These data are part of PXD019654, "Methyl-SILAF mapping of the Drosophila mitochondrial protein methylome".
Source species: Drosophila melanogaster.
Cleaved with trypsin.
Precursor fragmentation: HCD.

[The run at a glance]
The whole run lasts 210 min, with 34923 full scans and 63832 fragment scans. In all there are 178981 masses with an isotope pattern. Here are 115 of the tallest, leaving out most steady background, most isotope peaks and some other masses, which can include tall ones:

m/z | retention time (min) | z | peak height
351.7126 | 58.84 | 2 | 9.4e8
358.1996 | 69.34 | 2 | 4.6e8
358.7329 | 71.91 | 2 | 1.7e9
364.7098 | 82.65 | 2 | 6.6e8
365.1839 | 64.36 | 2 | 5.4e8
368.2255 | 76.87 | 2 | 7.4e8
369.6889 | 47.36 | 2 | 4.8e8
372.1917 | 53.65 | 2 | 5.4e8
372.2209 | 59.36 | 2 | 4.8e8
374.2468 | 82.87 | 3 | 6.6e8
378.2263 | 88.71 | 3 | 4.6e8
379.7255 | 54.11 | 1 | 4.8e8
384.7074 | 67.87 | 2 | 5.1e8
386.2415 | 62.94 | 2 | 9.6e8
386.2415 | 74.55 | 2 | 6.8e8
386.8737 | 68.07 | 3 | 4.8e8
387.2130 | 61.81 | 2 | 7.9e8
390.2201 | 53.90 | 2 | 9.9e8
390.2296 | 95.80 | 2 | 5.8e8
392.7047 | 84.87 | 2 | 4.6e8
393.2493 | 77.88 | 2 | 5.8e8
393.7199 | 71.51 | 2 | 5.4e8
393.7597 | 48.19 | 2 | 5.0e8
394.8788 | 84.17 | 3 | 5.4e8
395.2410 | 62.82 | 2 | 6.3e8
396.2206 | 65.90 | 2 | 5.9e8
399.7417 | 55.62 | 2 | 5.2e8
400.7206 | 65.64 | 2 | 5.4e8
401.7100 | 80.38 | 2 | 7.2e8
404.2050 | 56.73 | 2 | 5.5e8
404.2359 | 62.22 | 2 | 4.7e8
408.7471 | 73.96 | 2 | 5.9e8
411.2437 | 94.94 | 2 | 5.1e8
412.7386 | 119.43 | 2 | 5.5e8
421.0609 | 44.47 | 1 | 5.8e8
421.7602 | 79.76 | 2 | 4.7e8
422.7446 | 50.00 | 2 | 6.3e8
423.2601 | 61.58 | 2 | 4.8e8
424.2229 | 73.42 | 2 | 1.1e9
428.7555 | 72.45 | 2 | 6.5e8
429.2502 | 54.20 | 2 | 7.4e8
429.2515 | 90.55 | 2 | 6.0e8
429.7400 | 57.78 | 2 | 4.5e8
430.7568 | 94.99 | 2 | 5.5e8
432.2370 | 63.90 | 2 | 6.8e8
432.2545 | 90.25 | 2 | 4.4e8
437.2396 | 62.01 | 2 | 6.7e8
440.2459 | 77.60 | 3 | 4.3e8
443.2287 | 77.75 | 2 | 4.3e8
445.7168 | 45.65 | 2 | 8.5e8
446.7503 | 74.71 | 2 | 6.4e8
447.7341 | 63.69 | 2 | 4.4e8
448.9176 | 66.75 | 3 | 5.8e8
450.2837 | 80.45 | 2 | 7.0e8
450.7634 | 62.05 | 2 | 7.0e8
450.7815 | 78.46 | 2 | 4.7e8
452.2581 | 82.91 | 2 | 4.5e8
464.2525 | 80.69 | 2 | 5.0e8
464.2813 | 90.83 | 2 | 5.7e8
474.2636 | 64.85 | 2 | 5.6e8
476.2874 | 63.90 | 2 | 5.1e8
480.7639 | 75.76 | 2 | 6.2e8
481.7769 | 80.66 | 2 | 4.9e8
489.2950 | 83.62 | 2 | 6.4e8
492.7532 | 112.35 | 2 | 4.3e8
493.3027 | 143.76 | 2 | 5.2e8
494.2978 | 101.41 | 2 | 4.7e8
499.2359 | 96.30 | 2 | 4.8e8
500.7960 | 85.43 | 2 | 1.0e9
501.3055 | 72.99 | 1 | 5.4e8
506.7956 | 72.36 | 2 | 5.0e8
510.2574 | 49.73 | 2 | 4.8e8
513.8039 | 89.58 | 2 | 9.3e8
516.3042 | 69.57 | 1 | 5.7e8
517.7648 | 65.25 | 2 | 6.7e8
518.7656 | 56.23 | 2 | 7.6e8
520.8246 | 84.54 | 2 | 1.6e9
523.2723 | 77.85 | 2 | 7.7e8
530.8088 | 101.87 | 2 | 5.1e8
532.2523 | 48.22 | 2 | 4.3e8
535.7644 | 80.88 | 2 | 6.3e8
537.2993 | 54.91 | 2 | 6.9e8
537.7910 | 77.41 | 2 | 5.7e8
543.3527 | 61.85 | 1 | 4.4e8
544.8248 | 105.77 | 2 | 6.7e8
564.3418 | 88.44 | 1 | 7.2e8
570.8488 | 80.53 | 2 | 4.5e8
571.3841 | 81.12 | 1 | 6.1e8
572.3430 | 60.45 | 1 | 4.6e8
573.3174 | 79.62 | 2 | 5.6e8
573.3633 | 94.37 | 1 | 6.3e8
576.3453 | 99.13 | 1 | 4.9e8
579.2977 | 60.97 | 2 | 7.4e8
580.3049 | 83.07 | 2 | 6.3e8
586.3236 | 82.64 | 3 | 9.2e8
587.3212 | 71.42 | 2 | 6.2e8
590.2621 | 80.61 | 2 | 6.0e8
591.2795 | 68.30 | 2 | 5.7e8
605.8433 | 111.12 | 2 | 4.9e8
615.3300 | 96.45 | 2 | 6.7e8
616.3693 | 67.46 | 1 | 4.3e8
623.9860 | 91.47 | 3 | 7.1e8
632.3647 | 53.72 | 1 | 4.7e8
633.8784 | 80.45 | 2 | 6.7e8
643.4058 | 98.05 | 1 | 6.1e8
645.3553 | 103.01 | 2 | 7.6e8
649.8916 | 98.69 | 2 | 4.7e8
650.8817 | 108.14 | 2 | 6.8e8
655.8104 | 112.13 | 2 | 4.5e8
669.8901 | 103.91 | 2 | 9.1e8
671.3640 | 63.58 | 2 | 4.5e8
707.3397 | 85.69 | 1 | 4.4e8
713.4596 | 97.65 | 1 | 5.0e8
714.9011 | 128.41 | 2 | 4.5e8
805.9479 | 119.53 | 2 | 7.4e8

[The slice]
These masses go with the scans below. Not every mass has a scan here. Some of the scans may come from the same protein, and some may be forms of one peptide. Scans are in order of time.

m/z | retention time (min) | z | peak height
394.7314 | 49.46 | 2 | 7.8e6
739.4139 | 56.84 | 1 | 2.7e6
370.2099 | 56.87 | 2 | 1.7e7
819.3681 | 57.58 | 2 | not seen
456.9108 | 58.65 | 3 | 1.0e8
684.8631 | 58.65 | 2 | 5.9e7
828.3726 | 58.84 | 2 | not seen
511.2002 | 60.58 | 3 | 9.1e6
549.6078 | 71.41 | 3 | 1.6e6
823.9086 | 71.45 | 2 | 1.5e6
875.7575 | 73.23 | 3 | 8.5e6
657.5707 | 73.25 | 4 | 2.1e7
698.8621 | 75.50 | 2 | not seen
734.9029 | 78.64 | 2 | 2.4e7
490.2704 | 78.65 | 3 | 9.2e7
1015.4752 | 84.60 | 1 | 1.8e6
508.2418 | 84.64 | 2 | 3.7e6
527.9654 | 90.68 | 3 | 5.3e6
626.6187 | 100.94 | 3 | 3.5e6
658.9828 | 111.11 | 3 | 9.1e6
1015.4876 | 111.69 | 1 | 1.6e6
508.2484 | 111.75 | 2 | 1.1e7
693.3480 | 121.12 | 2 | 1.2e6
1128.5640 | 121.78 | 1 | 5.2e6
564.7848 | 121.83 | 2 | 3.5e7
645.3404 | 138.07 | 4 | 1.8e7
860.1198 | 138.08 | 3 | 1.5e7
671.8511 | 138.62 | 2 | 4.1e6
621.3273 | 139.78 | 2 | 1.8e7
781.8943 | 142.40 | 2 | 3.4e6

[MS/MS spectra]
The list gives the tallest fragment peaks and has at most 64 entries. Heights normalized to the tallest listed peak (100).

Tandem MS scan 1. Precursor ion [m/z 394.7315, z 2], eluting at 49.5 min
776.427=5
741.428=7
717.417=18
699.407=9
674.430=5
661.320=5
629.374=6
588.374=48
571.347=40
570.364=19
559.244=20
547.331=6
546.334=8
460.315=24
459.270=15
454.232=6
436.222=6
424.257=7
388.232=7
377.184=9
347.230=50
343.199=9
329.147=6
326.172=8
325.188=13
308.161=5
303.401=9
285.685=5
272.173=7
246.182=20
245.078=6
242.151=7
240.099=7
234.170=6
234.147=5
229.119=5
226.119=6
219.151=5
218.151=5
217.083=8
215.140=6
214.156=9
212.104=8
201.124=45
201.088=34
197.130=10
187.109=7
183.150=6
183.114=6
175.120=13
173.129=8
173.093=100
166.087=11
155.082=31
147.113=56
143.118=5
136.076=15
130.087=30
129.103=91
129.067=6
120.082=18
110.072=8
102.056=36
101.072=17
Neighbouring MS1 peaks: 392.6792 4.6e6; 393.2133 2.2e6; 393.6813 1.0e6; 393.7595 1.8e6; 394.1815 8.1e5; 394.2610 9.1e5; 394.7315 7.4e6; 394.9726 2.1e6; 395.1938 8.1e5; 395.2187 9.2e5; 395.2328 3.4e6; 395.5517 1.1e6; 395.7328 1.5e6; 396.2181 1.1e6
Matched peaks:
y_1 +K: 147.113
y_2 +V: 246.182
y_3 +T: 347.230
y_4 +I: 460.315
y_5 +Q: 588.374
y_6 +E: 717.417
b_2 +AE: 201.088
b_3 +Q: 329.147
y_1-H2O: 129.103
y_1-NH3: 130.087
y_5-H2O: 570.364
y_5-NH3: 571.347
y_5-H2O++: 285.685
y_6-H2O: 699.407
a_2: 173.093
TV-CO internal: 173.129
TV-H2O internal: 183.114
IT-H2O internal: 197.130
TV internal: 201.124
QI-CO internal: 214.156
IT internal: 215.140
QI internal: 242.151
QIT-H2O internal: 325.188
QIT internal: 343.199
Imm-Q: 101.072
Imm-E: 102.056
Suggested sequence: AEQITVK (prob. 99%)

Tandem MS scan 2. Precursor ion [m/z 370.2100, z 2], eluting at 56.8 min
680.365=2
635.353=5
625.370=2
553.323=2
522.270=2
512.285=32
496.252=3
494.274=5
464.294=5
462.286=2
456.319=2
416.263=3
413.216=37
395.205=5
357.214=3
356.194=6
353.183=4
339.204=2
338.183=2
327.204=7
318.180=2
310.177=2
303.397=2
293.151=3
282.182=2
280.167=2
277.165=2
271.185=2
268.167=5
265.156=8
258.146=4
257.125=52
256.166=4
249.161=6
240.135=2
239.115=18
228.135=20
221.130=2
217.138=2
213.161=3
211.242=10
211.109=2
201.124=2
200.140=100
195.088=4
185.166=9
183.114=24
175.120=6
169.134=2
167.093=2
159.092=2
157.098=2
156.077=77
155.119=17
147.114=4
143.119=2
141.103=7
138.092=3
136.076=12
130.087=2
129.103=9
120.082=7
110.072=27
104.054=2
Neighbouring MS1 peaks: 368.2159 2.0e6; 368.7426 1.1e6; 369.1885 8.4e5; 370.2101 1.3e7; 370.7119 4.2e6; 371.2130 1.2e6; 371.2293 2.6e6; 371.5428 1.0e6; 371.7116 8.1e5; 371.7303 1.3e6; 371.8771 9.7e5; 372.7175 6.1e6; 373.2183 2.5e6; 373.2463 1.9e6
Matched peaks:
y_1 +H: 156.077
y_2 +T: 257.125
y_3 +V: 356.194
y_4 +G: 413.216
y_5 +V: 512.285
y_6 +L: 625.370
b_2 +NL: 228.135
b_3 +V: 327.204
y_2-H2O: 239.115
y_3-H2O: 338.183
y_4-H2O: 395.205
y_5-H2O: 494.274
b_2-NH3: 211.109
b_3-NH3: 310.177
a_2: 200.140
VG-CO internal: 129.103
VG internal: 157.098
VT-H2O internal: 183.114
LV-CO internal: 185.166
VT internal: 201.124
LV internal: 213.161
GVT-H2O internal: 240.135
VGV internal: 256.166
GVT internal: 258.146
VGVT internal: 357.214
Imm-H: 110.072
Suggested sequence: NLVGVTH (prob. 99%)

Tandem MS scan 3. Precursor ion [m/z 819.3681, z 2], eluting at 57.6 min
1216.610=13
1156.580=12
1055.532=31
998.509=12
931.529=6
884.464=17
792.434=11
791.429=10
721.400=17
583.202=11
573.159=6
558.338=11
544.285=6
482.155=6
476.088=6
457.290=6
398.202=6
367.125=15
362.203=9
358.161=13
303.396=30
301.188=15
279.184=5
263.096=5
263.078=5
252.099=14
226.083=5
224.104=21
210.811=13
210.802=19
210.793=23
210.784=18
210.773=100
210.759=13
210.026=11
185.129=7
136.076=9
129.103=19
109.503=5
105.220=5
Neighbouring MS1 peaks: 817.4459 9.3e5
Matched peaks:
y_3 +PGK: 301.188
y_4 +R: 457.290
y_5 +T: 558.338
y_6 +Y: 721.400
y_7 +Y: 884.464
y_8 +N: 998.509
y_9 +G: 1055.532
y_10 +T: 1156.580
b_3 +D[Dehydrated]GP: 252.099
b_4 +D: 367.125
b_5 +D: 482.155
b_6 +T: 583.202
y_1-H2O: 129.103
a_3: 224.104
Imm-Y: 136.076
Suggested sequence: D[Dehydrated]GPDDTGNYYTRPGK (prob. 50%); alternatively DGPD[Dehydrated]DTGNYYTRPGK (prob. 25%); alternatively DGPDD[Dehydrated]TGNYYTRPGK (prob. 10%)
The peaks do not settle the modification site.

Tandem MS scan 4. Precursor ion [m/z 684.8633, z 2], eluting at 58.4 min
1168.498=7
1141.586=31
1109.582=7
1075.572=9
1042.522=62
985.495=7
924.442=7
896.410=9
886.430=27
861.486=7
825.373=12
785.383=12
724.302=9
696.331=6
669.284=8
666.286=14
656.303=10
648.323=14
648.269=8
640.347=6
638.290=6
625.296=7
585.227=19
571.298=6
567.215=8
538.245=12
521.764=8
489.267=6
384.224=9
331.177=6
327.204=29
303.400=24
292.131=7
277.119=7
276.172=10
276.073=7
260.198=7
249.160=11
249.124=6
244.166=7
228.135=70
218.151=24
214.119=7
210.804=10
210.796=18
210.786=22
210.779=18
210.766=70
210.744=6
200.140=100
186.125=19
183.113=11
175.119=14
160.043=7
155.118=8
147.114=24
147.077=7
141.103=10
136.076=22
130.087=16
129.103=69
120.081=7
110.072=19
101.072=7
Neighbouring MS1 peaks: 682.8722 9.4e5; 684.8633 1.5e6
Relative to scan 2, the neutral mass is about 629.31 Da heavier. Shared peaks include scan 2's b_2 and b_3. Moved by the same mass: that scan's y_1 to 785.383 (y_7 here), y_2 to 886.430 (y_8 here), y_3 to 985.495 (y_9 here), y_4 to 1042.522 (y_10 here), y_5 to 1141.586 (y_11 here).
Matched peaks:
y_1 +K: 147.114
y_2 +A: 218.151
y_6: 648.323
y_7 +H: 785.383
y_8 +T: 886.430
y_9 +V: 985.495
y_10 +G: 1042.522
y_10++: 521.764
y_11 +V: 1141.586
y_11++: 571.298
b_2 +NL: 228.135
b_3 +V: 327.204
b_4 +G: 384.224
y_1-H2O: 129.103
y_1-NH3: 130.087
a_2: 200.140
Imm-H: 110.072
Suggested sequence: NLVGVTHTEAEAK (prob. 99%)

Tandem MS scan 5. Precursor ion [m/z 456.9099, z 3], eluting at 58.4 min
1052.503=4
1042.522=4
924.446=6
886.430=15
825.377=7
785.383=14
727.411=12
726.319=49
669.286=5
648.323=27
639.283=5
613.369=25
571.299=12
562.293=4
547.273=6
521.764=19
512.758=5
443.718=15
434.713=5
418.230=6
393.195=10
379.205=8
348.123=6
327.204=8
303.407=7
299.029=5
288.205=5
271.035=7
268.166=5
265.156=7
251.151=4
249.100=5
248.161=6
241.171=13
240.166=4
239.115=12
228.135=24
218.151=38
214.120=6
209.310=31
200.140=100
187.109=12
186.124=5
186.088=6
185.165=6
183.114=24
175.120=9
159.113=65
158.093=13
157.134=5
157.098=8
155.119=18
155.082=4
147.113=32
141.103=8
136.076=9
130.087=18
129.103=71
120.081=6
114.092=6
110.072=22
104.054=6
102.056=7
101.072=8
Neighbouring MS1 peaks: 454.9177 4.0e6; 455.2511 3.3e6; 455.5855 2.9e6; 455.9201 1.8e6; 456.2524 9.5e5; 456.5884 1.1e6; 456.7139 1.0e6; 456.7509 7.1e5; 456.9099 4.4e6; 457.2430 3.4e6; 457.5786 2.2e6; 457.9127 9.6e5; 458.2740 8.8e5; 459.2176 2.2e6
The same neutral mass as scan 4, at another charge and at about the same time. Shared peaks include that scan's y_1, y_2, y_6, y_7, y_8, y_10, y_10++ and y_11++.
Matched peaks:
y_1 +K: 147.113
y_2 +A: 218.151
y_4 +AE: 418.230
y_5 +E: 547.273
y_6 +T: 648.323
y_7 +H: 785.383
y_7++: 393.195
y_8 +T: 886.430
y_8++: 443.718
y_10 +GV: 1042.522
y_10++: 521.764
y_11++ +V: 571.299
b_2 +NL: 228.135
b_3 +V: 327.204
y_1-H2O: 129.103
y_1-NH3: 130.087
y_8-H2O++: 434.713
y_10-H2O++: 512.758
y_11-H2O++: 562.293
a_2: 200.140
VG internal: 157.098
TH internal: 239.115
Imm-E: 102.056
Imm-H: 110.072
Suggested sequence: NLVGVTHTEAEAK (prob. 99%)

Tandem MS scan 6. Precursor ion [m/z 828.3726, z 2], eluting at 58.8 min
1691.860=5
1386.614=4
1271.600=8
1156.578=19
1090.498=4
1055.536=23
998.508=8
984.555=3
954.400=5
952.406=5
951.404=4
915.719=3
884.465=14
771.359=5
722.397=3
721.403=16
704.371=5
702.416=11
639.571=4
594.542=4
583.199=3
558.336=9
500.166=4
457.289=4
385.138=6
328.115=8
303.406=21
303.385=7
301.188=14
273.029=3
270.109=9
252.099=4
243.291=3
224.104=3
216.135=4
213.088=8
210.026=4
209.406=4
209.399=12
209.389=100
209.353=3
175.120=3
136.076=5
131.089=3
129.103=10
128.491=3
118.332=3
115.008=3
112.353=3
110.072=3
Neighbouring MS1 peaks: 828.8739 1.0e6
Matched peaks:
y_3 +PGK: 301.188
y_4 +R: 457.289
y_5 +T: 558.336
y_6 +Y: 721.403
y_7 +Y: 884.465
y_8 +N: 998.508
y_9 +G: 1055.536
y_10 +T: 1156.578
y_11 +D: 1271.600
b_3 +DGP: 270.109
b_4 +D: 385.138
b_5 +D: 500.166
y_1-H2O: 129.103
y_6-NH3: 704.371
b_3-H2O: 252.099
b_6-H2O: 583.199
PDD internal: 328.115
Imm-Y: 136.076
Suggested sequence: DGPDDTGNYYTRPGK (prob. 99%)

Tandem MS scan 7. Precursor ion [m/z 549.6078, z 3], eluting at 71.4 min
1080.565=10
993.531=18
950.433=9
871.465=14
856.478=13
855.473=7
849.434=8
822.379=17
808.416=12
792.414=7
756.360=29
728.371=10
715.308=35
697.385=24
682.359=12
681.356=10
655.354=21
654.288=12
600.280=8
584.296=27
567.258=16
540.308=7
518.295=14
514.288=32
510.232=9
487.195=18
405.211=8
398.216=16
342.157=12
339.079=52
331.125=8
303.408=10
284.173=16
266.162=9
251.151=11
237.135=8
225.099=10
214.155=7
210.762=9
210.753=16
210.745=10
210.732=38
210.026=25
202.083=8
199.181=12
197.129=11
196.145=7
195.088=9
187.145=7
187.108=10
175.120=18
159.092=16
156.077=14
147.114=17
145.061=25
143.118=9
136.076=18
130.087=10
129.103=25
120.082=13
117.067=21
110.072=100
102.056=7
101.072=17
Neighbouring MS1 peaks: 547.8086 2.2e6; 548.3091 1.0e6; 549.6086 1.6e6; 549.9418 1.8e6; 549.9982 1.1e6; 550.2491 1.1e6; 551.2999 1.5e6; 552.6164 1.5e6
Matched peaks:
y_1 +K: 147.114
y_2 +H: 284.173
y_3 +N: 398.216
y_4 +W: 584.296
y_5 +L: 697.385
y_8 +PAQ: 993.531
y_9 +S: 1080.565
b_2 +SG: 145.061
b_3 +G: 202.083
b_4 +E: 331.125
b_6 +VH: 567.258
b_7 +S: 654.288
b_9 +PA: 822.379
b_10 +Q: 950.433
y_1-H2O: 129.103
y_1-NH3: 130.087
y_2-H2O: 266.162
y_6-NH3: 808.416
a_2: 117.067
Imm-Q: 101.072
Imm-E: 102.056
Imm-H: 110.072
Imm-W: 159.092
Suggested sequence: SGGEVHSPAQLWNHK (prob. 99%)

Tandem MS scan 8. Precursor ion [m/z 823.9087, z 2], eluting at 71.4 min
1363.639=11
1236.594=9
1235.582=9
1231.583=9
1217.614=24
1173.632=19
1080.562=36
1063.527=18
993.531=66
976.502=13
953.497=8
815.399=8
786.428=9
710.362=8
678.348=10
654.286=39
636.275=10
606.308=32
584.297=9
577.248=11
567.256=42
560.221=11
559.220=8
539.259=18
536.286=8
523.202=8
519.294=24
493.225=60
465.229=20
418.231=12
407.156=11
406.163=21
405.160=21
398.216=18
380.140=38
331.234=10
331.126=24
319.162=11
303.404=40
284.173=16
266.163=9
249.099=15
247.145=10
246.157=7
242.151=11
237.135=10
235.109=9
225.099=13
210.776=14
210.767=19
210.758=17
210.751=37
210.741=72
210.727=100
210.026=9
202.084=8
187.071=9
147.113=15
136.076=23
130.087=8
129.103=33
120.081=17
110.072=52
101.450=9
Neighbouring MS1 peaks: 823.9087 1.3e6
Same neutral mass as scan 7, in a different charge state and at about the same time. Shared peaks include that scan's b_6, b_7, y_1, y_2, y_3, y_4, y_8 and y_9.
Matched peaks:
y_1 +K: 147.113
y_2 +H: 284.173
y_3 +N: 398.216
y_4 +W: 584.297
y_8: 993.531
y_9 +S: 1080.562
y_10 +H: 1217.614
b_3 +SGG: 202.084
b_4 +E: 331.126
b_6 +VH: 567.256
b_7 +S: 654.286
b_11: 1063.527
b_13 +WN: 1363.639
y_1-H2O: 129.103
y_1-NH3: 130.087
y_2-H2O: 266.163
y_8-NH3: 976.502
b_7-H2O: 636.275
b_12-H2O: 1231.583
a_6: 539.259
prec-NH3++: 815.399
PAQLWN internal: 710.362
Imm-H: 110.072
Suggested sequence: SGGEVHSPAQLWNHK (prob. 99%)

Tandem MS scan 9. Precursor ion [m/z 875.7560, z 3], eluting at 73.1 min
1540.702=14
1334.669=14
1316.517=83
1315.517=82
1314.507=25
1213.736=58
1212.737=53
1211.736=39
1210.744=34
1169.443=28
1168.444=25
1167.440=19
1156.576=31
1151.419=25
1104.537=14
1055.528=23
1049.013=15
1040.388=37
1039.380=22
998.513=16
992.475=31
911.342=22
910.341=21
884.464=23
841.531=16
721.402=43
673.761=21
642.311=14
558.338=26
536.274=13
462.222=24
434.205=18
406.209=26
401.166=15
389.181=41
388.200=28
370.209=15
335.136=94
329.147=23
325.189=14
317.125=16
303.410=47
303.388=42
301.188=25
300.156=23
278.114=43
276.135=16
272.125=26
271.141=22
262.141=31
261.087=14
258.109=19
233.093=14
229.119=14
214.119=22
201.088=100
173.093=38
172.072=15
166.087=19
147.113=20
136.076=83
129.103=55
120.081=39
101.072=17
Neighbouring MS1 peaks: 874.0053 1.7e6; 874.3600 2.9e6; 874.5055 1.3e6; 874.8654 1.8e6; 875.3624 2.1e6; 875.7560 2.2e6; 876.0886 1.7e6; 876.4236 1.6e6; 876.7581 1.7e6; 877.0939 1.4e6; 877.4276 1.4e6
Compared with scan 6, the neutral mass is about 969.52 Da heavier. The peaks in common include that scan's y_3, y_5, y_6, y_7, y_8, y_9 and y_10.
Matched peaks:
y_1 +K: 147.113
y_3 +PG: 301.188
y_5 +TR: 558.338
y_6 +Y: 721.402
y_7 +Y: 884.464
y_8 +N: 998.513
y_9 +G: 1055.528
y_10 +T: 1156.576
y_14: 1540.702
y_18++: 992.475
y_19++ +I: 1049.013
b_2 +AE: 201.088
b_3 +A: 272.125
b_4 +E: 401.166
b_6 +QI: 642.311
y_1-H2O: 129.103
y_20-NH3++: 1104.537
a_2: 173.093
AEQ internal: 329.147
Imm-Q: 101.072
Imm-Y: 136.076
Suggested sequence: AEAEQITVKDGPDDTGNYYTRPGK (prob. 99%)
Further peaks fit a co-eluting peptide: YNGVFQEC[Carbamidomethyl]C[Carbamidomethyl]QAEDK [z=2] - y_2 262.141, b_2 278.114, b_3 335.136, b_4 434.205, y_4 462.222, y_7 910.341, y_8 1039.380, y_9 1167.440, y_10 1314.507

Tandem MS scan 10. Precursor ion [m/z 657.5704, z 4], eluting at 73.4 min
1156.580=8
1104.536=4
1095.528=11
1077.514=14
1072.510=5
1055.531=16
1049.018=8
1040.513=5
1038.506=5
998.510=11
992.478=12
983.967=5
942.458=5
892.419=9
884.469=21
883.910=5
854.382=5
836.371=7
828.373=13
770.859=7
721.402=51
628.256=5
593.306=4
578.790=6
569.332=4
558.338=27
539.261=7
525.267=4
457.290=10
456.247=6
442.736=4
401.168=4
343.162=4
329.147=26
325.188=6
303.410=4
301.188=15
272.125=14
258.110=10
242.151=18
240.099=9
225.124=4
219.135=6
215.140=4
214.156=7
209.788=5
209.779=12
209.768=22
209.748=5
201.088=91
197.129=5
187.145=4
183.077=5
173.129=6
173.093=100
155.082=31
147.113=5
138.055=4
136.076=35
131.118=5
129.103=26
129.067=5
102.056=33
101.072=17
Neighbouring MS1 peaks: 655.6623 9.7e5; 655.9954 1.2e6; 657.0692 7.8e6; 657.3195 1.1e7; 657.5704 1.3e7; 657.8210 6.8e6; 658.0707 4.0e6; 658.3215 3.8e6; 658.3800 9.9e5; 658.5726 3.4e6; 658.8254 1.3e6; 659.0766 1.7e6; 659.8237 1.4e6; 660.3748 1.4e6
Matched peaks:
y_1 +K: 147.113
y_3 +PG: 301.188
y_4 +R: 457.290
y_5 +T: 558.338
y_6 +Y: 721.402
y_7 +Y: 884.469
y_7++: 442.736
y_8 +N: 998.510
y_9 +G: 1055.531
y_10 +T: 1156.580
y_10++: 578.790
y_14++: 770.859
y_15++ +D: 828.373
y_16++ +K: 892.419
y_18++ +TV: 992.478
y_19++ +I: 1049.018
b_2 +AE: 201.088
b_3 +A: 272.125
b_4 +E: 401.168
y_1-H2O: 129.103
y_9-NH3: 1038.506
y_16-NH3++: 883.910
y_18-NH3++: 983.967
y_19-NH3++: 1040.513
y_20-NH3++: 1104.536
b_2-H2O: 183.077
a_2: 173.093
GP internal: 155.082
IT-CO internal: 187.145
IT-H2O internal: 197.129
QI-CO internal: 214.156
IT internal: 215.140
EQ-H2O internal: 240.099
QI internal: 242.151
EQ internal: 258.110
AEQ internal: 329.147
Imm-Q: 101.072
Imm-E: 102.056
Imm-Y: 136.076
Suggested sequence: AEAEQITVKDGPDDTGNYYTRPGK isolated at M+2 (prob. 99%)

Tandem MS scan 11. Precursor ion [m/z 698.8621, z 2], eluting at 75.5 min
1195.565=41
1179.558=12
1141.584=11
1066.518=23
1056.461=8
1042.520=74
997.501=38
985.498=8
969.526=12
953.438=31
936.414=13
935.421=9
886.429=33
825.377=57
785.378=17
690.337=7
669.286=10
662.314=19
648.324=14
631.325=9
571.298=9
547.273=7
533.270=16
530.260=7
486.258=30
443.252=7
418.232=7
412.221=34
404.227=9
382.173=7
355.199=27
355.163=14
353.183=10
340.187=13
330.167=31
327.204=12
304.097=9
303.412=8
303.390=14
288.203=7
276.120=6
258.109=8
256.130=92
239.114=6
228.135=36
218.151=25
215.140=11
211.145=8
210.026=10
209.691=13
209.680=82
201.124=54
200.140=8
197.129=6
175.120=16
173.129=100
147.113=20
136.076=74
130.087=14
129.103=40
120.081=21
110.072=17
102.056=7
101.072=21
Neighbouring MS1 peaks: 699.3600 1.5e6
Compared with scan 4, this peptide measures about 28.00 Da heavier. Recurring here: scan 4's y_2, y_6, y_7, y_8, y_9, y_10, y_11 and y_11++. Shifted by that mass: scan 4's b_2 to 256.130, b_3 to 355.199, b_4 to 412.221.
Matched peaks:
y_1 +K: 147.113
y_2 +A: 218.151
y_4 +AE: 418.232
y_5 +E: 547.273
y_6 +T: 648.324
y_7 +H: 785.378
y_8 +T: 886.429
y_9 +V: 985.498
y_10 +G: 1042.520
y_11 +V: 1141.584
y_11++: 571.298
b_2 +[Formyl]-NL: 256.130
b_3 +V: 355.199
b_4 +G: 412.221
b_11: 1179.558
y_1-H2O: 129.103
y_1-NH3: 130.087
y_2-H2O: 200.140
y_2-NH3: 201.124
y_3-NH3: 330.167
a_2: 228.135
a_3: 327.204
Imm-E: 102.056
Imm-H: 110.072
Suggested sequence: [Formyl]-NLVGVTHTEAEAK (prob. 85%)

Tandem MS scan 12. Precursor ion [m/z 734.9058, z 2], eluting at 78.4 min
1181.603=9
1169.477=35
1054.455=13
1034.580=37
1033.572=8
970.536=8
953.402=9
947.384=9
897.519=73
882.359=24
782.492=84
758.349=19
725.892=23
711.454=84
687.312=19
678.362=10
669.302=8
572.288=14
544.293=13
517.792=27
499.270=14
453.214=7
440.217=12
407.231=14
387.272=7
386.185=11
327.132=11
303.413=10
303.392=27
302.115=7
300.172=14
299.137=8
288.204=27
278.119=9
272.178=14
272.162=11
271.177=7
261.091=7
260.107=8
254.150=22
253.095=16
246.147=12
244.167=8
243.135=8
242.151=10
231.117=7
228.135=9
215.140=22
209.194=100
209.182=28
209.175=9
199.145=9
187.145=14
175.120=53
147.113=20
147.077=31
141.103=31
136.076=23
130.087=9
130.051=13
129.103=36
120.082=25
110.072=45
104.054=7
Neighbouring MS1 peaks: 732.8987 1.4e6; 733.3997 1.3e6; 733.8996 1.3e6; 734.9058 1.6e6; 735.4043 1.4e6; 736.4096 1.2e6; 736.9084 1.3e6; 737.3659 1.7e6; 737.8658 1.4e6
Matched peaks:
y_1 +R: 175.120
y_2 +L: 288.204
y_3 +V: 387.272
y_7: 711.454
y_8 +A: 782.492
y_9 +D: 897.519
y_10 +H: 1034.580
y_10++: 517.792
y_13++ +TGY: 678.362
b_2 +LT: 215.140
b_3 +G: 272.162
b_5 +YH: 572.288
b_6 +D: 687.312
b_7 +A: 758.349
b_12: 1181.603
y_2-NH3: 271.177
b_3-H2O: 254.150
b_6-H2O: 669.302
a_2: 187.145
a_3: 244.167
a_5: 544.293
prec-H2O++: 725.892
VV internal: 199.145
AGV internal: 228.135
HD internal: 253.095
Imm-H: 110.072
Imm-Y: 136.076
Suggested sequence: LTGYHDAPAGVVLR (prob. 99%)

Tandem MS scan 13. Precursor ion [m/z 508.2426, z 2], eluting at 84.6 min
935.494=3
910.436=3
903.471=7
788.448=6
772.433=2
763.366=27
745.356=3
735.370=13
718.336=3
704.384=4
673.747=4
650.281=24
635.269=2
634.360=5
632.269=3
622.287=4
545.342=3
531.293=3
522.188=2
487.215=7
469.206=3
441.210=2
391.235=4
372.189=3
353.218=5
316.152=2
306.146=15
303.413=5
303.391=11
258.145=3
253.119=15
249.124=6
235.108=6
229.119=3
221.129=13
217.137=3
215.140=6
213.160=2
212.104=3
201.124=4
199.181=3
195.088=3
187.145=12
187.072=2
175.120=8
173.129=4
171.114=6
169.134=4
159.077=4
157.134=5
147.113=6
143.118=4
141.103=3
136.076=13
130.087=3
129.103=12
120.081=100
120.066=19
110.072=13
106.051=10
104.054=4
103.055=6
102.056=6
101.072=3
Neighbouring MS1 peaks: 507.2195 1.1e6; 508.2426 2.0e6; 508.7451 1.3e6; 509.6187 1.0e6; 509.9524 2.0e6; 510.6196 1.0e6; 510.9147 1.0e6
Matched peaks:
y_1 +S: 106.051
y_2 +F: 253.119
b_4: 372.189
b_5 +D: 487.215
b_6 +Y: 650.281
b_7 +I: 763.366
b_8 +F: 910.436
y_2-H2O: 235.108
b_5-H2O: 469.206
b_6-H2O: 632.269
b_7-H2O: 745.356
a_6: 622.287
a_7: 735.370
GE-CO internal: 159.077
GE internal: 187.072
Imm-E: 102.056
Imm-F: 120.081
Imm-Y: 136.076
Suggested sequence: KGGEDYIFS (prob. 99%)

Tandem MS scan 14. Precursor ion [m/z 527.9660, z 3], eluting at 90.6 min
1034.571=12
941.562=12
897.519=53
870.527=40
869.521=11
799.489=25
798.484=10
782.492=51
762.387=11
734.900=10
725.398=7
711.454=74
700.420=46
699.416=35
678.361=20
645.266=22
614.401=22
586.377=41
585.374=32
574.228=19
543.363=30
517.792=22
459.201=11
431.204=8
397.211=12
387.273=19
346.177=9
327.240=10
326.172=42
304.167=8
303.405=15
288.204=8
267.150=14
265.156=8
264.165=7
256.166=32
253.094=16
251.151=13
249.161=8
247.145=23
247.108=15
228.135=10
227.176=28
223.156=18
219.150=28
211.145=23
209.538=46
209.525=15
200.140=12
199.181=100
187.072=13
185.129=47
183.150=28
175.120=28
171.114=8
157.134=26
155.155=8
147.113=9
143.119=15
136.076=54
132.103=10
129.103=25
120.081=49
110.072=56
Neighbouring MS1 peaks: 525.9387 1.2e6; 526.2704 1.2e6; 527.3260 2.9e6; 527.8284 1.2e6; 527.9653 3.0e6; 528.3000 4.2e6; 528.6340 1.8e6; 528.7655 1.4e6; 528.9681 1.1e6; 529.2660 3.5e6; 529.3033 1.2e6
Relative to scan 12, the neutral mass is about 113.08 Da heavier. Shared peaks include that scan's y_2, y_3, y_7, y_8, y_9, y_10, y_10++ and y_13++.
Matched peaks:
y_1 +R: 175.120
y_2 +L: 288.204
y_3 +V: 387.273
y_5 +GV: 543.363
y_6 +A: 614.401
y_7 +P: 711.454
y_8 +A: 782.492
y_9 +D: 897.519
y_10 +H: 1034.571
y_10++: 517.792
y_13++ +TGY: 678.361
y_14++ +L: 734.900
b_2 +LL: 227.176
a_2: 199.181
AGV internal: 228.135
GVV internal: 256.166
TGYH internal: 459.201
Imm-H: 110.072
Imm-Y: 136.076
Suggested sequence: LLTGYHDAPAGVVLR (prob. 99%)

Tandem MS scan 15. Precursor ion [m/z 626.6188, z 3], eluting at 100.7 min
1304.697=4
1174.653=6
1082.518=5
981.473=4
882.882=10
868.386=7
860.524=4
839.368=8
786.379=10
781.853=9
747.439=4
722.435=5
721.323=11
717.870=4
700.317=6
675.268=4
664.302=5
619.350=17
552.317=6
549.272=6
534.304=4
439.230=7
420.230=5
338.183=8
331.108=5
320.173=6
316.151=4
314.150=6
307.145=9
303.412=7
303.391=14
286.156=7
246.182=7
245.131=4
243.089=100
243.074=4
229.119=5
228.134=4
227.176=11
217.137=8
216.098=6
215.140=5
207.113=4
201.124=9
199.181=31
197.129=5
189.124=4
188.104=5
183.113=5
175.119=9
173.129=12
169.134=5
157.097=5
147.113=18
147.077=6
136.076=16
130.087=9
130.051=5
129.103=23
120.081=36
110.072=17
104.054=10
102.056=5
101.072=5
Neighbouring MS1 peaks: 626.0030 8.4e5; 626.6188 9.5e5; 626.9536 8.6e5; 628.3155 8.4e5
Matched peaks: -
Suggested sequence: no reliable match

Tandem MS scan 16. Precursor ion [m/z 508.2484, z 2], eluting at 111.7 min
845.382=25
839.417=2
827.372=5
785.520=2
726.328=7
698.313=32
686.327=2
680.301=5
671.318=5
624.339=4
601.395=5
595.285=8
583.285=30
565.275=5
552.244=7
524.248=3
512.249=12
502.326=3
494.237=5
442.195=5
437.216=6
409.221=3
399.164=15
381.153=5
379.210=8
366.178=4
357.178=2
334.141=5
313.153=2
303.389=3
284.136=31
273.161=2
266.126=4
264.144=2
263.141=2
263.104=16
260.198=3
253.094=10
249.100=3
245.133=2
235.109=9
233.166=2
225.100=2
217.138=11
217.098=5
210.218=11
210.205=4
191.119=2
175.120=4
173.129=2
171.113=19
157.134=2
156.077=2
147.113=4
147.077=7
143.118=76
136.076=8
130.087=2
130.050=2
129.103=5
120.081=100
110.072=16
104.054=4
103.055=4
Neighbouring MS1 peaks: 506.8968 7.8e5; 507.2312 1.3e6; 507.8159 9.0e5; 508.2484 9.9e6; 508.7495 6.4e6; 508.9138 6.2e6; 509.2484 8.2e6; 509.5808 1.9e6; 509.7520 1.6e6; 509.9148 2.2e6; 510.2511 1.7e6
Matched peaks:
y_1 +Q: 147.077
y_2 +H: 284.136
y_3 +D: 399.164
y_4 +L: 512.249
y_5 +A: 583.285
y_6 +D: 698.313
y_7 +F: 845.382
b_2 +GL: 171.113
y_1-NH3: 130.050
y_2-H2O: 266.126
y_3-H2O: 381.153
y_4-H2O: 494.237
y_5-H2O: 565.275
y_6-H2O: 680.301
y_7-H2O: 827.372
a_2: 143.118
DH-CO internal: 225.100
FD-CO internal: 235.109
DH internal: 253.094
FD internal: 263.104
FDA internal: 334.141
LDH internal: 366.178
ALDH internal: 437.216
Imm-H: 110.072
Imm-F: 120.081
Suggested sequence: GLFDALDHQ (prob. 99%)

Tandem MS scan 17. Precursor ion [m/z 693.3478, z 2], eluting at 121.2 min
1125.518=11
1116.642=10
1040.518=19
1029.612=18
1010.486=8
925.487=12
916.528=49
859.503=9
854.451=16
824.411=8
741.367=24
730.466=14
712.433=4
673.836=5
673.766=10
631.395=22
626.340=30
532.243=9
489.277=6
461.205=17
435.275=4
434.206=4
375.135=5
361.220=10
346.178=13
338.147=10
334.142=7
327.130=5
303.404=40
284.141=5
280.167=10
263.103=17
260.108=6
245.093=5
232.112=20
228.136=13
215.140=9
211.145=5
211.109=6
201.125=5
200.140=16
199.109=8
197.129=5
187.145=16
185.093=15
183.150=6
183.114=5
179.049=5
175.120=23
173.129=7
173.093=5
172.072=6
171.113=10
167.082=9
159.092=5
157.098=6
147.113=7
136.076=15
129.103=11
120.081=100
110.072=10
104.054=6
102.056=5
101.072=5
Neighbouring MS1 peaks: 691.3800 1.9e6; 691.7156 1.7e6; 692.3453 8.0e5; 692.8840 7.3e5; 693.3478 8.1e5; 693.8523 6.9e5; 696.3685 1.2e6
Matched peaks:
y_1 +R: 175.120
y_3 +SV: 361.220
y_4 +Q: 489.277
y_5 +H: 626.340
y_6 +D: 741.367
y_7 +L: 854.451
y_8 +A: 925.487
y_9 +D: 1040.518
b_2 +[Formyl]-GL: 199.109
b_3 +F: 346.178
b_4 +D: 461.205
b_5 +A: 532.243
a_2: 171.113
FDA internal: 334.142
Imm-Q: 101.072
Imm-H: 110.072
Imm-F: 120.081
Suggested sequence: [Formyl]-GLFDALDHQSVR (prob. 85%)

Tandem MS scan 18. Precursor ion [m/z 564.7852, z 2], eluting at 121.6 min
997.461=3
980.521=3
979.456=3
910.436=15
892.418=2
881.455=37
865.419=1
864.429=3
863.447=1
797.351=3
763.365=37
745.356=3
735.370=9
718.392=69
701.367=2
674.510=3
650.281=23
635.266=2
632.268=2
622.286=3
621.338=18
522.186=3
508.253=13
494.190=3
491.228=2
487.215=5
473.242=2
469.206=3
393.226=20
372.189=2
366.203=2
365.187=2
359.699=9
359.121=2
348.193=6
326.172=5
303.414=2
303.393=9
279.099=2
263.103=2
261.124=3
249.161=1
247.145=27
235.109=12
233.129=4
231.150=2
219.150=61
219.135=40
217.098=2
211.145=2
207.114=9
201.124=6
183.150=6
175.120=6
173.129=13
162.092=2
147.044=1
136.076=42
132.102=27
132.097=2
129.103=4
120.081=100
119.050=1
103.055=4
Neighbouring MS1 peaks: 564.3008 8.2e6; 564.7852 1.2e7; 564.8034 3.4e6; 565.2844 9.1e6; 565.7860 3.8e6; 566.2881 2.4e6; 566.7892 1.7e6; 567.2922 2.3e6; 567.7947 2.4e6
Relative to scan 13, the neutral mass is about 113.09 Da heavier. Shared peaks include scan 13's b_4, b_5, b_6, b_7 and b_8. Shifted by that mass: scan 13's y_1 to 219.135 (y_2 here), y_2 to 366.203 (y_3 here).
Matched peaks:
y_1 +L: 132.102
y_2 +S: 219.135
y_3 +F: 366.203
b_4: 372.189
b_5 +D: 487.215
b_6 +Y: 650.281
b_7 +I: 763.365
b_8 +F: 910.436
b_9 +S: 997.461
y_2-H2O: 201.124
y_3-H2O: 348.193
b_5-H2O: 469.206
b_5-H2O++: 235.109
b_6-H2O: 632.268
b_7-H2O: 745.356
b_8-H2O: 892.418
b_9-H2O: 979.456
a_6: 622.286
a_7: 735.370
DY internal: 279.099
GGED internal: 359.121
Imm-F: 120.081
Imm-Y: 136.076
Suggested sequence: KGGEDYIFSL (prob. 99%)

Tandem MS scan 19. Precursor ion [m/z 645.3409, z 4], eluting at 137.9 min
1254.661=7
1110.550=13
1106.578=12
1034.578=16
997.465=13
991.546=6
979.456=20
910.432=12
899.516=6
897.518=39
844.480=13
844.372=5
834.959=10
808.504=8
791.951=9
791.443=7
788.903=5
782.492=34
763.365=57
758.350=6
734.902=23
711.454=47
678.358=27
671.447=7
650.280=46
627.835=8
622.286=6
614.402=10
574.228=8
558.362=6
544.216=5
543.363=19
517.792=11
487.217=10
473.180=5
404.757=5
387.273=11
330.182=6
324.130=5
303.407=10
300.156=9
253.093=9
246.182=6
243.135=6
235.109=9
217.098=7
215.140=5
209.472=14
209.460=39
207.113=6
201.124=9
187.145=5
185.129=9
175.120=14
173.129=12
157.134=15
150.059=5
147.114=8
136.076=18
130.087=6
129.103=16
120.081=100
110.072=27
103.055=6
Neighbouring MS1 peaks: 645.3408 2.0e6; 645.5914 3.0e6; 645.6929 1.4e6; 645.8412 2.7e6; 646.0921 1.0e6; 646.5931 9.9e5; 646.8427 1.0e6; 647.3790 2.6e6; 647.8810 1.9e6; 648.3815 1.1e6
Relative to scan 14, this peptide measures about 996.46 Da heavier. The peaks in common include that scan's y_6, y_7, y_8, y_9, y_10, y_10++, y_13++ and y_14++.
Matched peaks:
y_1 +R: 175.120
y_3 +VL: 387.273
y_5 +GV: 543.363
y_6 +A: 614.402
y_7 +P: 711.454
y_8 +A: 782.492
y_9 +D: 897.518
y_10 +H: 1034.578
y_10++: 517.792
y_12 +GY: 1254.661
y_12++: 627.835
y_13++ +T: 678.358
y_14++ +L: 734.902
y_15++ +L: 791.443
y_16++ +S: 834.959
b_5: 487.217
b_6 +Y: 650.280
b_7 +I: 763.365
b_8 +F: 910.432
b_9 +S: 997.465
b_10 +L: 1110.550
b_5-H2O++: 235.109
b_9-H2O: 979.456
a_6: 622.286
SL-CO internal: 173.129
LT-CO internal: 187.145
SL internal: 201.124
LT internal: 215.140
HD internal: 253.093
HDA internal: 324.130
GYHD internal: 473.180
Imm-H: 110.072
Imm-F: 120.081
Imm-Y: 136.076
y_15++ iso1: 791.951
Suggested sequence: KGGEDYIFSLLTGYHDAPAGVVLR (prob. 99%)
Further peaks fit a co-eluting peptide: DDLDKAADLAVHLAQIVK [z=3] - y_1 147.114, y_2 246.182, y_5 558.362, y_6 671.447, y_7 808.504, b_8 844.372

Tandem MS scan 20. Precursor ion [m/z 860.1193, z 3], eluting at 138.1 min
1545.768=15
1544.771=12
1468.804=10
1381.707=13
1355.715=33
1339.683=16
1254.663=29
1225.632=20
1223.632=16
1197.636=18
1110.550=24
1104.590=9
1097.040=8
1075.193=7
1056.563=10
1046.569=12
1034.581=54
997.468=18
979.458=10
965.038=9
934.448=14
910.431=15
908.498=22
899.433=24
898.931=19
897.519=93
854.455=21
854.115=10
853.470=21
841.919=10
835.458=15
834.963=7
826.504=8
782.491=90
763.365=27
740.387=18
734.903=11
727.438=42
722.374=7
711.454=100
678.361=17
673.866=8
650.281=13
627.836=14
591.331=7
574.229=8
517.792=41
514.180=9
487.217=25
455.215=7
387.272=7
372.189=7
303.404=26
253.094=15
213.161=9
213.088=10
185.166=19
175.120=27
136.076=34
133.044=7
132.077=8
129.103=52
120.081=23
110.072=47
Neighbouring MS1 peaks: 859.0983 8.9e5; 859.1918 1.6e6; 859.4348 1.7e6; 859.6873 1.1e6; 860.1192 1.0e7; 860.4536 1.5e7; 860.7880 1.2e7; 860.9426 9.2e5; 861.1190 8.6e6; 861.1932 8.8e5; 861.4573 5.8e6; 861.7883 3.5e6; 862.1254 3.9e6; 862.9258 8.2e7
Same neutral mass as scan 19, in a different charge state and at about the same time. Recurring here: scan 19's y_9, y_10, y_10++, y_12, y_12++, y_13++, y_14++ and y_16++.
Matched peaks:
y_1 +R: 175.120
y_3 +VL: 387.272
y_7: 711.454
y_8 +A: 782.491
y_9 +D: 897.519
y_10 +H: 1034.581
y_10++: 517.792
y_11 +Y: 1197.636
y_12 +G: 1254.663
y_12++: 627.836
y_13 +T: 1355.715
y_13++: 678.361
y_14 +L: 1468.804
y_14++: 734.903
y_16++ +SL: 834.963
y_17++ +F: 908.498
y_18++ +I: 965.038
y_19++ +Y: 1046.569
y_23++: 1225.632
b_4: 372.189
b_5 +D: 487.217
b_6 +Y: 650.281
b_7 +I: 763.365
b_8 +F: 910.431
b_9 +S: 997.468
b_10 +L: 1110.550
b_11 +L: 1223.632
b_13 +TG: 1381.707
b_14 +Y: 1544.771
b_16++ +HD: 898.931
b_17++ +A: 934.448
b_9-H2O: 979.458
prec-H2O+++: 854.115
VL-CO internal: 185.166
VL internal: 213.161
HD internal: 253.094
Imm-H: 110.072
Imm-F: 120.081
Imm-Y: 136.076
prec-H2O+++ iso1: 854.455
b_16++ iso1: 899.433
b_14 iso1: 1545.768
Suggested sequence: KGGEDYIFSLLTGYHDAPAGVVLR (prob. 99%)

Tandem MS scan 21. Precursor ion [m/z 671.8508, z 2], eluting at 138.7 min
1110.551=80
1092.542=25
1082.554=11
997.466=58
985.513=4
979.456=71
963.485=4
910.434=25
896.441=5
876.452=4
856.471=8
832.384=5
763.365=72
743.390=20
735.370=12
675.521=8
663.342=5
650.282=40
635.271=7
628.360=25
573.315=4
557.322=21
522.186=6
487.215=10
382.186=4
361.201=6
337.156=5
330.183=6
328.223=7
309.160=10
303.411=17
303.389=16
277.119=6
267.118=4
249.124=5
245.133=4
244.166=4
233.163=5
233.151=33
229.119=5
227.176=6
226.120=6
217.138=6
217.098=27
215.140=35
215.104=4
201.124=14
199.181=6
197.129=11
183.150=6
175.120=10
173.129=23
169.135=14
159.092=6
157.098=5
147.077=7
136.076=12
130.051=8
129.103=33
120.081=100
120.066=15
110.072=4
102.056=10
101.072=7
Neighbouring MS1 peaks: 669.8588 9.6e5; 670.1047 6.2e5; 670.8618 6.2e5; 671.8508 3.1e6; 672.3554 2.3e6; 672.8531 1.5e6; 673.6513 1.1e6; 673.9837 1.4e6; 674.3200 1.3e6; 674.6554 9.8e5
Against scan 18, this peptide measures about 214.13 Da heavier. Recurring here: that scan's b_5, b_6, b_7, b_8 and b_9.
Matched peaks:
y_1 +T: 120.066
y_2 +L: 233.151
b_5: 487.215
b_6 +Y: 650.282
b_7 +I: 763.365
b_7++: 382.186
b_8 +F: 910.434
b_9 +S: 997.466
b_10 +L: 1110.551
y_1-H2O: 102.056
y_2-H2O: 215.140
y_3-H2O: 328.223
y_9-H2O: 1082.554
b_3-NH3: 226.120
b_9-H2O: 979.456
b_10-H2O: 1092.542
a_7: 735.370
prec-NH3++: 663.342
SL-CO internal: 173.129
LL-CO internal: 199.181
SL internal: 201.124
LL internal: 227.176
Imm-F: 120.081
Imm-Y: 136.076
Suggested sequence: KGGEDYIFSLLT (prob. 99%)

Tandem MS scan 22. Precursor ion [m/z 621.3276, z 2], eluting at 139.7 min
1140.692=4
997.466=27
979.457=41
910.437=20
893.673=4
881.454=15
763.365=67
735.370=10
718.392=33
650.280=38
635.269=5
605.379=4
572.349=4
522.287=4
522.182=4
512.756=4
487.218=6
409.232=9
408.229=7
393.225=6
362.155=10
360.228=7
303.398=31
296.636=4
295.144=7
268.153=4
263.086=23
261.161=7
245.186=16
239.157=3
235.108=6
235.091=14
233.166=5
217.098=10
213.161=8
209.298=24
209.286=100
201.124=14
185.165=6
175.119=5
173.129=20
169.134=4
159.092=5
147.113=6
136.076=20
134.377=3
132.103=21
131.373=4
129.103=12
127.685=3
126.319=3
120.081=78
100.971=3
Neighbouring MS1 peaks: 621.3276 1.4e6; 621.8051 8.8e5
Relative to scan 21, this peptide measures about 101.05 Da lighter. The peaks in common include that scan's b_5, b_6, b_7, b_8 and b_9. Moved by the same mass: scan 21's y_2 to 132.103 (y_1 here).
Matched peaks:
y_1 +L: 132.103
y_2 +L: 245.186
b_5: 487.218
b_6 +Y: 650.280
b_7 +I: 763.365
b_8 +F: 910.437
b_9 +S: 997.466
b_5-H2O++: 235.108
b_9-H2O: 979.457
a_7: 735.370
SL-CO internal: 173.129
SL internal: 201.124
IF-CO internal: 233.166
IF internal: 261.161
Imm-F: 120.081
Imm-Y: 136.076
Suggested sequence: KGGEDYIFSLL (prob. 99%)

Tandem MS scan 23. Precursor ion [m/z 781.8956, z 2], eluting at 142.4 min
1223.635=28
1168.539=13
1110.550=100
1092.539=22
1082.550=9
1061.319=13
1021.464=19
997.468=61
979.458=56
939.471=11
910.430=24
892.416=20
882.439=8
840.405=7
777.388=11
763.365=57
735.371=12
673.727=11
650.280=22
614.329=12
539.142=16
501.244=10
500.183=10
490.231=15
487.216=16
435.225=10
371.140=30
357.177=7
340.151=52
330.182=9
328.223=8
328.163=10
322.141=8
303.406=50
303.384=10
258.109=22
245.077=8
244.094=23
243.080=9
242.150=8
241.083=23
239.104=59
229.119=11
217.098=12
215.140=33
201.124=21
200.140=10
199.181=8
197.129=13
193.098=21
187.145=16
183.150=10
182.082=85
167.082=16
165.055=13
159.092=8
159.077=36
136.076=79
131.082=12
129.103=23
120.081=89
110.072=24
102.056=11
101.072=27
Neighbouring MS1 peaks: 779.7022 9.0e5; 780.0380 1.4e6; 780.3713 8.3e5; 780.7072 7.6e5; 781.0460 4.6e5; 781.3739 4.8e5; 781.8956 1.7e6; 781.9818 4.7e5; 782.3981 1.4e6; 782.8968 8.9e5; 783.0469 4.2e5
Relative to scan 21, the neutral mass is about 220.09 Da heavier. Shared peaks include scan 21's b_5, b_6, b_7, b_8, b_9 and b_10. Shifted by that mass: scan 21's y_1 to 340.151 (y_3 here).
Matched peaks:
y_1 +Y: 182.082
y_2 +G: 239.104
y_3 +T: 340.151
b_5: 487.216
b_6 +Y: 650.280
b_7 +I: 763.365
b_8 +F: 910.430
b_9 +S: 997.468
b_10 +L: 1110.550
b_11 +L: 1223.635
y_3-H2O: 322.141
y_4-H2O: 435.225
b_8-H2O: 892.416
b_9-H2O: 979.458
b_9-H2O++: 490.231
b_10-H2O: 1092.539
a_7: 735.371
a_8: 882.439
a_10: 1082.550
TG-CO internal: 131.082
TG internal: 159.077
LT-CO internal: 187.145
LT-H2O internal: 197.129
SL internal: 201.124
LT internal: 215.140
GGE internal: 244.094
ED internal: 245.077
LLT internal: 328.223
Imm-E: 102.056
Imm-F: 120.081
Imm-Y: 136.076
Suggested sequence: KGGEDYIFSLLTGY (prob. 99%)

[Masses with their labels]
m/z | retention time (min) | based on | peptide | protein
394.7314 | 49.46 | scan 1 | AEQITVK | Cyt-c1
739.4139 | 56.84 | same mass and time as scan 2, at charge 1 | NLVGVTH | Cyt-c1
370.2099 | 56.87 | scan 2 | NLVGVTH | Cyt-c1
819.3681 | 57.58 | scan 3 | D[Dehydrated]GPDDTGNYYTRPGK (site uncertain) | Cyt-c1
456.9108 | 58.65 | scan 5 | NLVGVTHTEAEAK | Cyt-c1
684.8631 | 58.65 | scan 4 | NLVGVTHTEAEAK | Cyt-c1
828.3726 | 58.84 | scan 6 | DGPDDTGNYYTRPGK | Cyt-c1
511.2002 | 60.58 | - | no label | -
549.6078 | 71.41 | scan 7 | SGGEVHSPAQLWNHK | Cyt-c1
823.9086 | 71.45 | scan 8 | SGGEVHSPAQLWNHK | Cyt-c1
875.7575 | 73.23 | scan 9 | AEAEQITVKDGPDDTGNYYTRPGK | Cyt-c1
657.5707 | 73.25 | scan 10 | AEAEQITVKDGPDDTGNYYTRPGK isolated at M+2 | Cyt-c1
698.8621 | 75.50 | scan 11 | [Formyl]-NLVGVTHTEAEAK | Cyt-c1
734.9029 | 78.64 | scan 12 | LTGYHDAPAGVVLR | Cyt-c1
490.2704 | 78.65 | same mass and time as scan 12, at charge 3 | LTGYHDAPAGVVLR | Cyt-c1
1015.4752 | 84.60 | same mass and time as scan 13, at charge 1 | KGGEDYIFS | Cyt-c1
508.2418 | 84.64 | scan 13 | KGGEDYIFS | Cyt-c1
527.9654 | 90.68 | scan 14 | LLTGYHDAPAGVVLR | Cyt-c1
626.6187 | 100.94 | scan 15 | no label | -
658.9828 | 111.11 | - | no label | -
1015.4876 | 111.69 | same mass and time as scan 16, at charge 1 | GLFDALDHQ | Cyt-c1
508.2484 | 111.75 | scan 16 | GLFDALDHQ | Cyt-c1
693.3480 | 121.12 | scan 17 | [Formyl]-GLFDALDHQSVR | Cyt-c1
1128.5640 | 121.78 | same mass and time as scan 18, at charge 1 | KGGEDYIFSL | Cyt-c1
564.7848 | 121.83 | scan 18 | KGGEDYIFSL | Cyt-c1
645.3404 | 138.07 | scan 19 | KGGEDYIFSLLTGYHDAPAGVVLR | Cyt-c1
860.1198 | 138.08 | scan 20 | KGGEDYIFSLLTGYHDAPAGVVLR | Cyt-c1
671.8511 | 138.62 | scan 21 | KGGEDYIFSLLT | Cyt-c1
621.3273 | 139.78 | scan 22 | KGGEDYIFSLL | Cyt-c1
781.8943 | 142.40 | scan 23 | KGGEDYIFSLLTGY | Cyt-c1

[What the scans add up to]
- Scans 1, 2, 3, 4, 5, 6, 7, 8, 9, 10, 11, 12, 13, 14, 16, 17, 18, 19, 20, 21, 22 and 23: 16 peptides of Cytochrome c1, heme protein, mitochondrial (Cyt-c1, Q9VRL0). These scans cover residues 66-92, 115-151 and 186-209 of its 307 residues.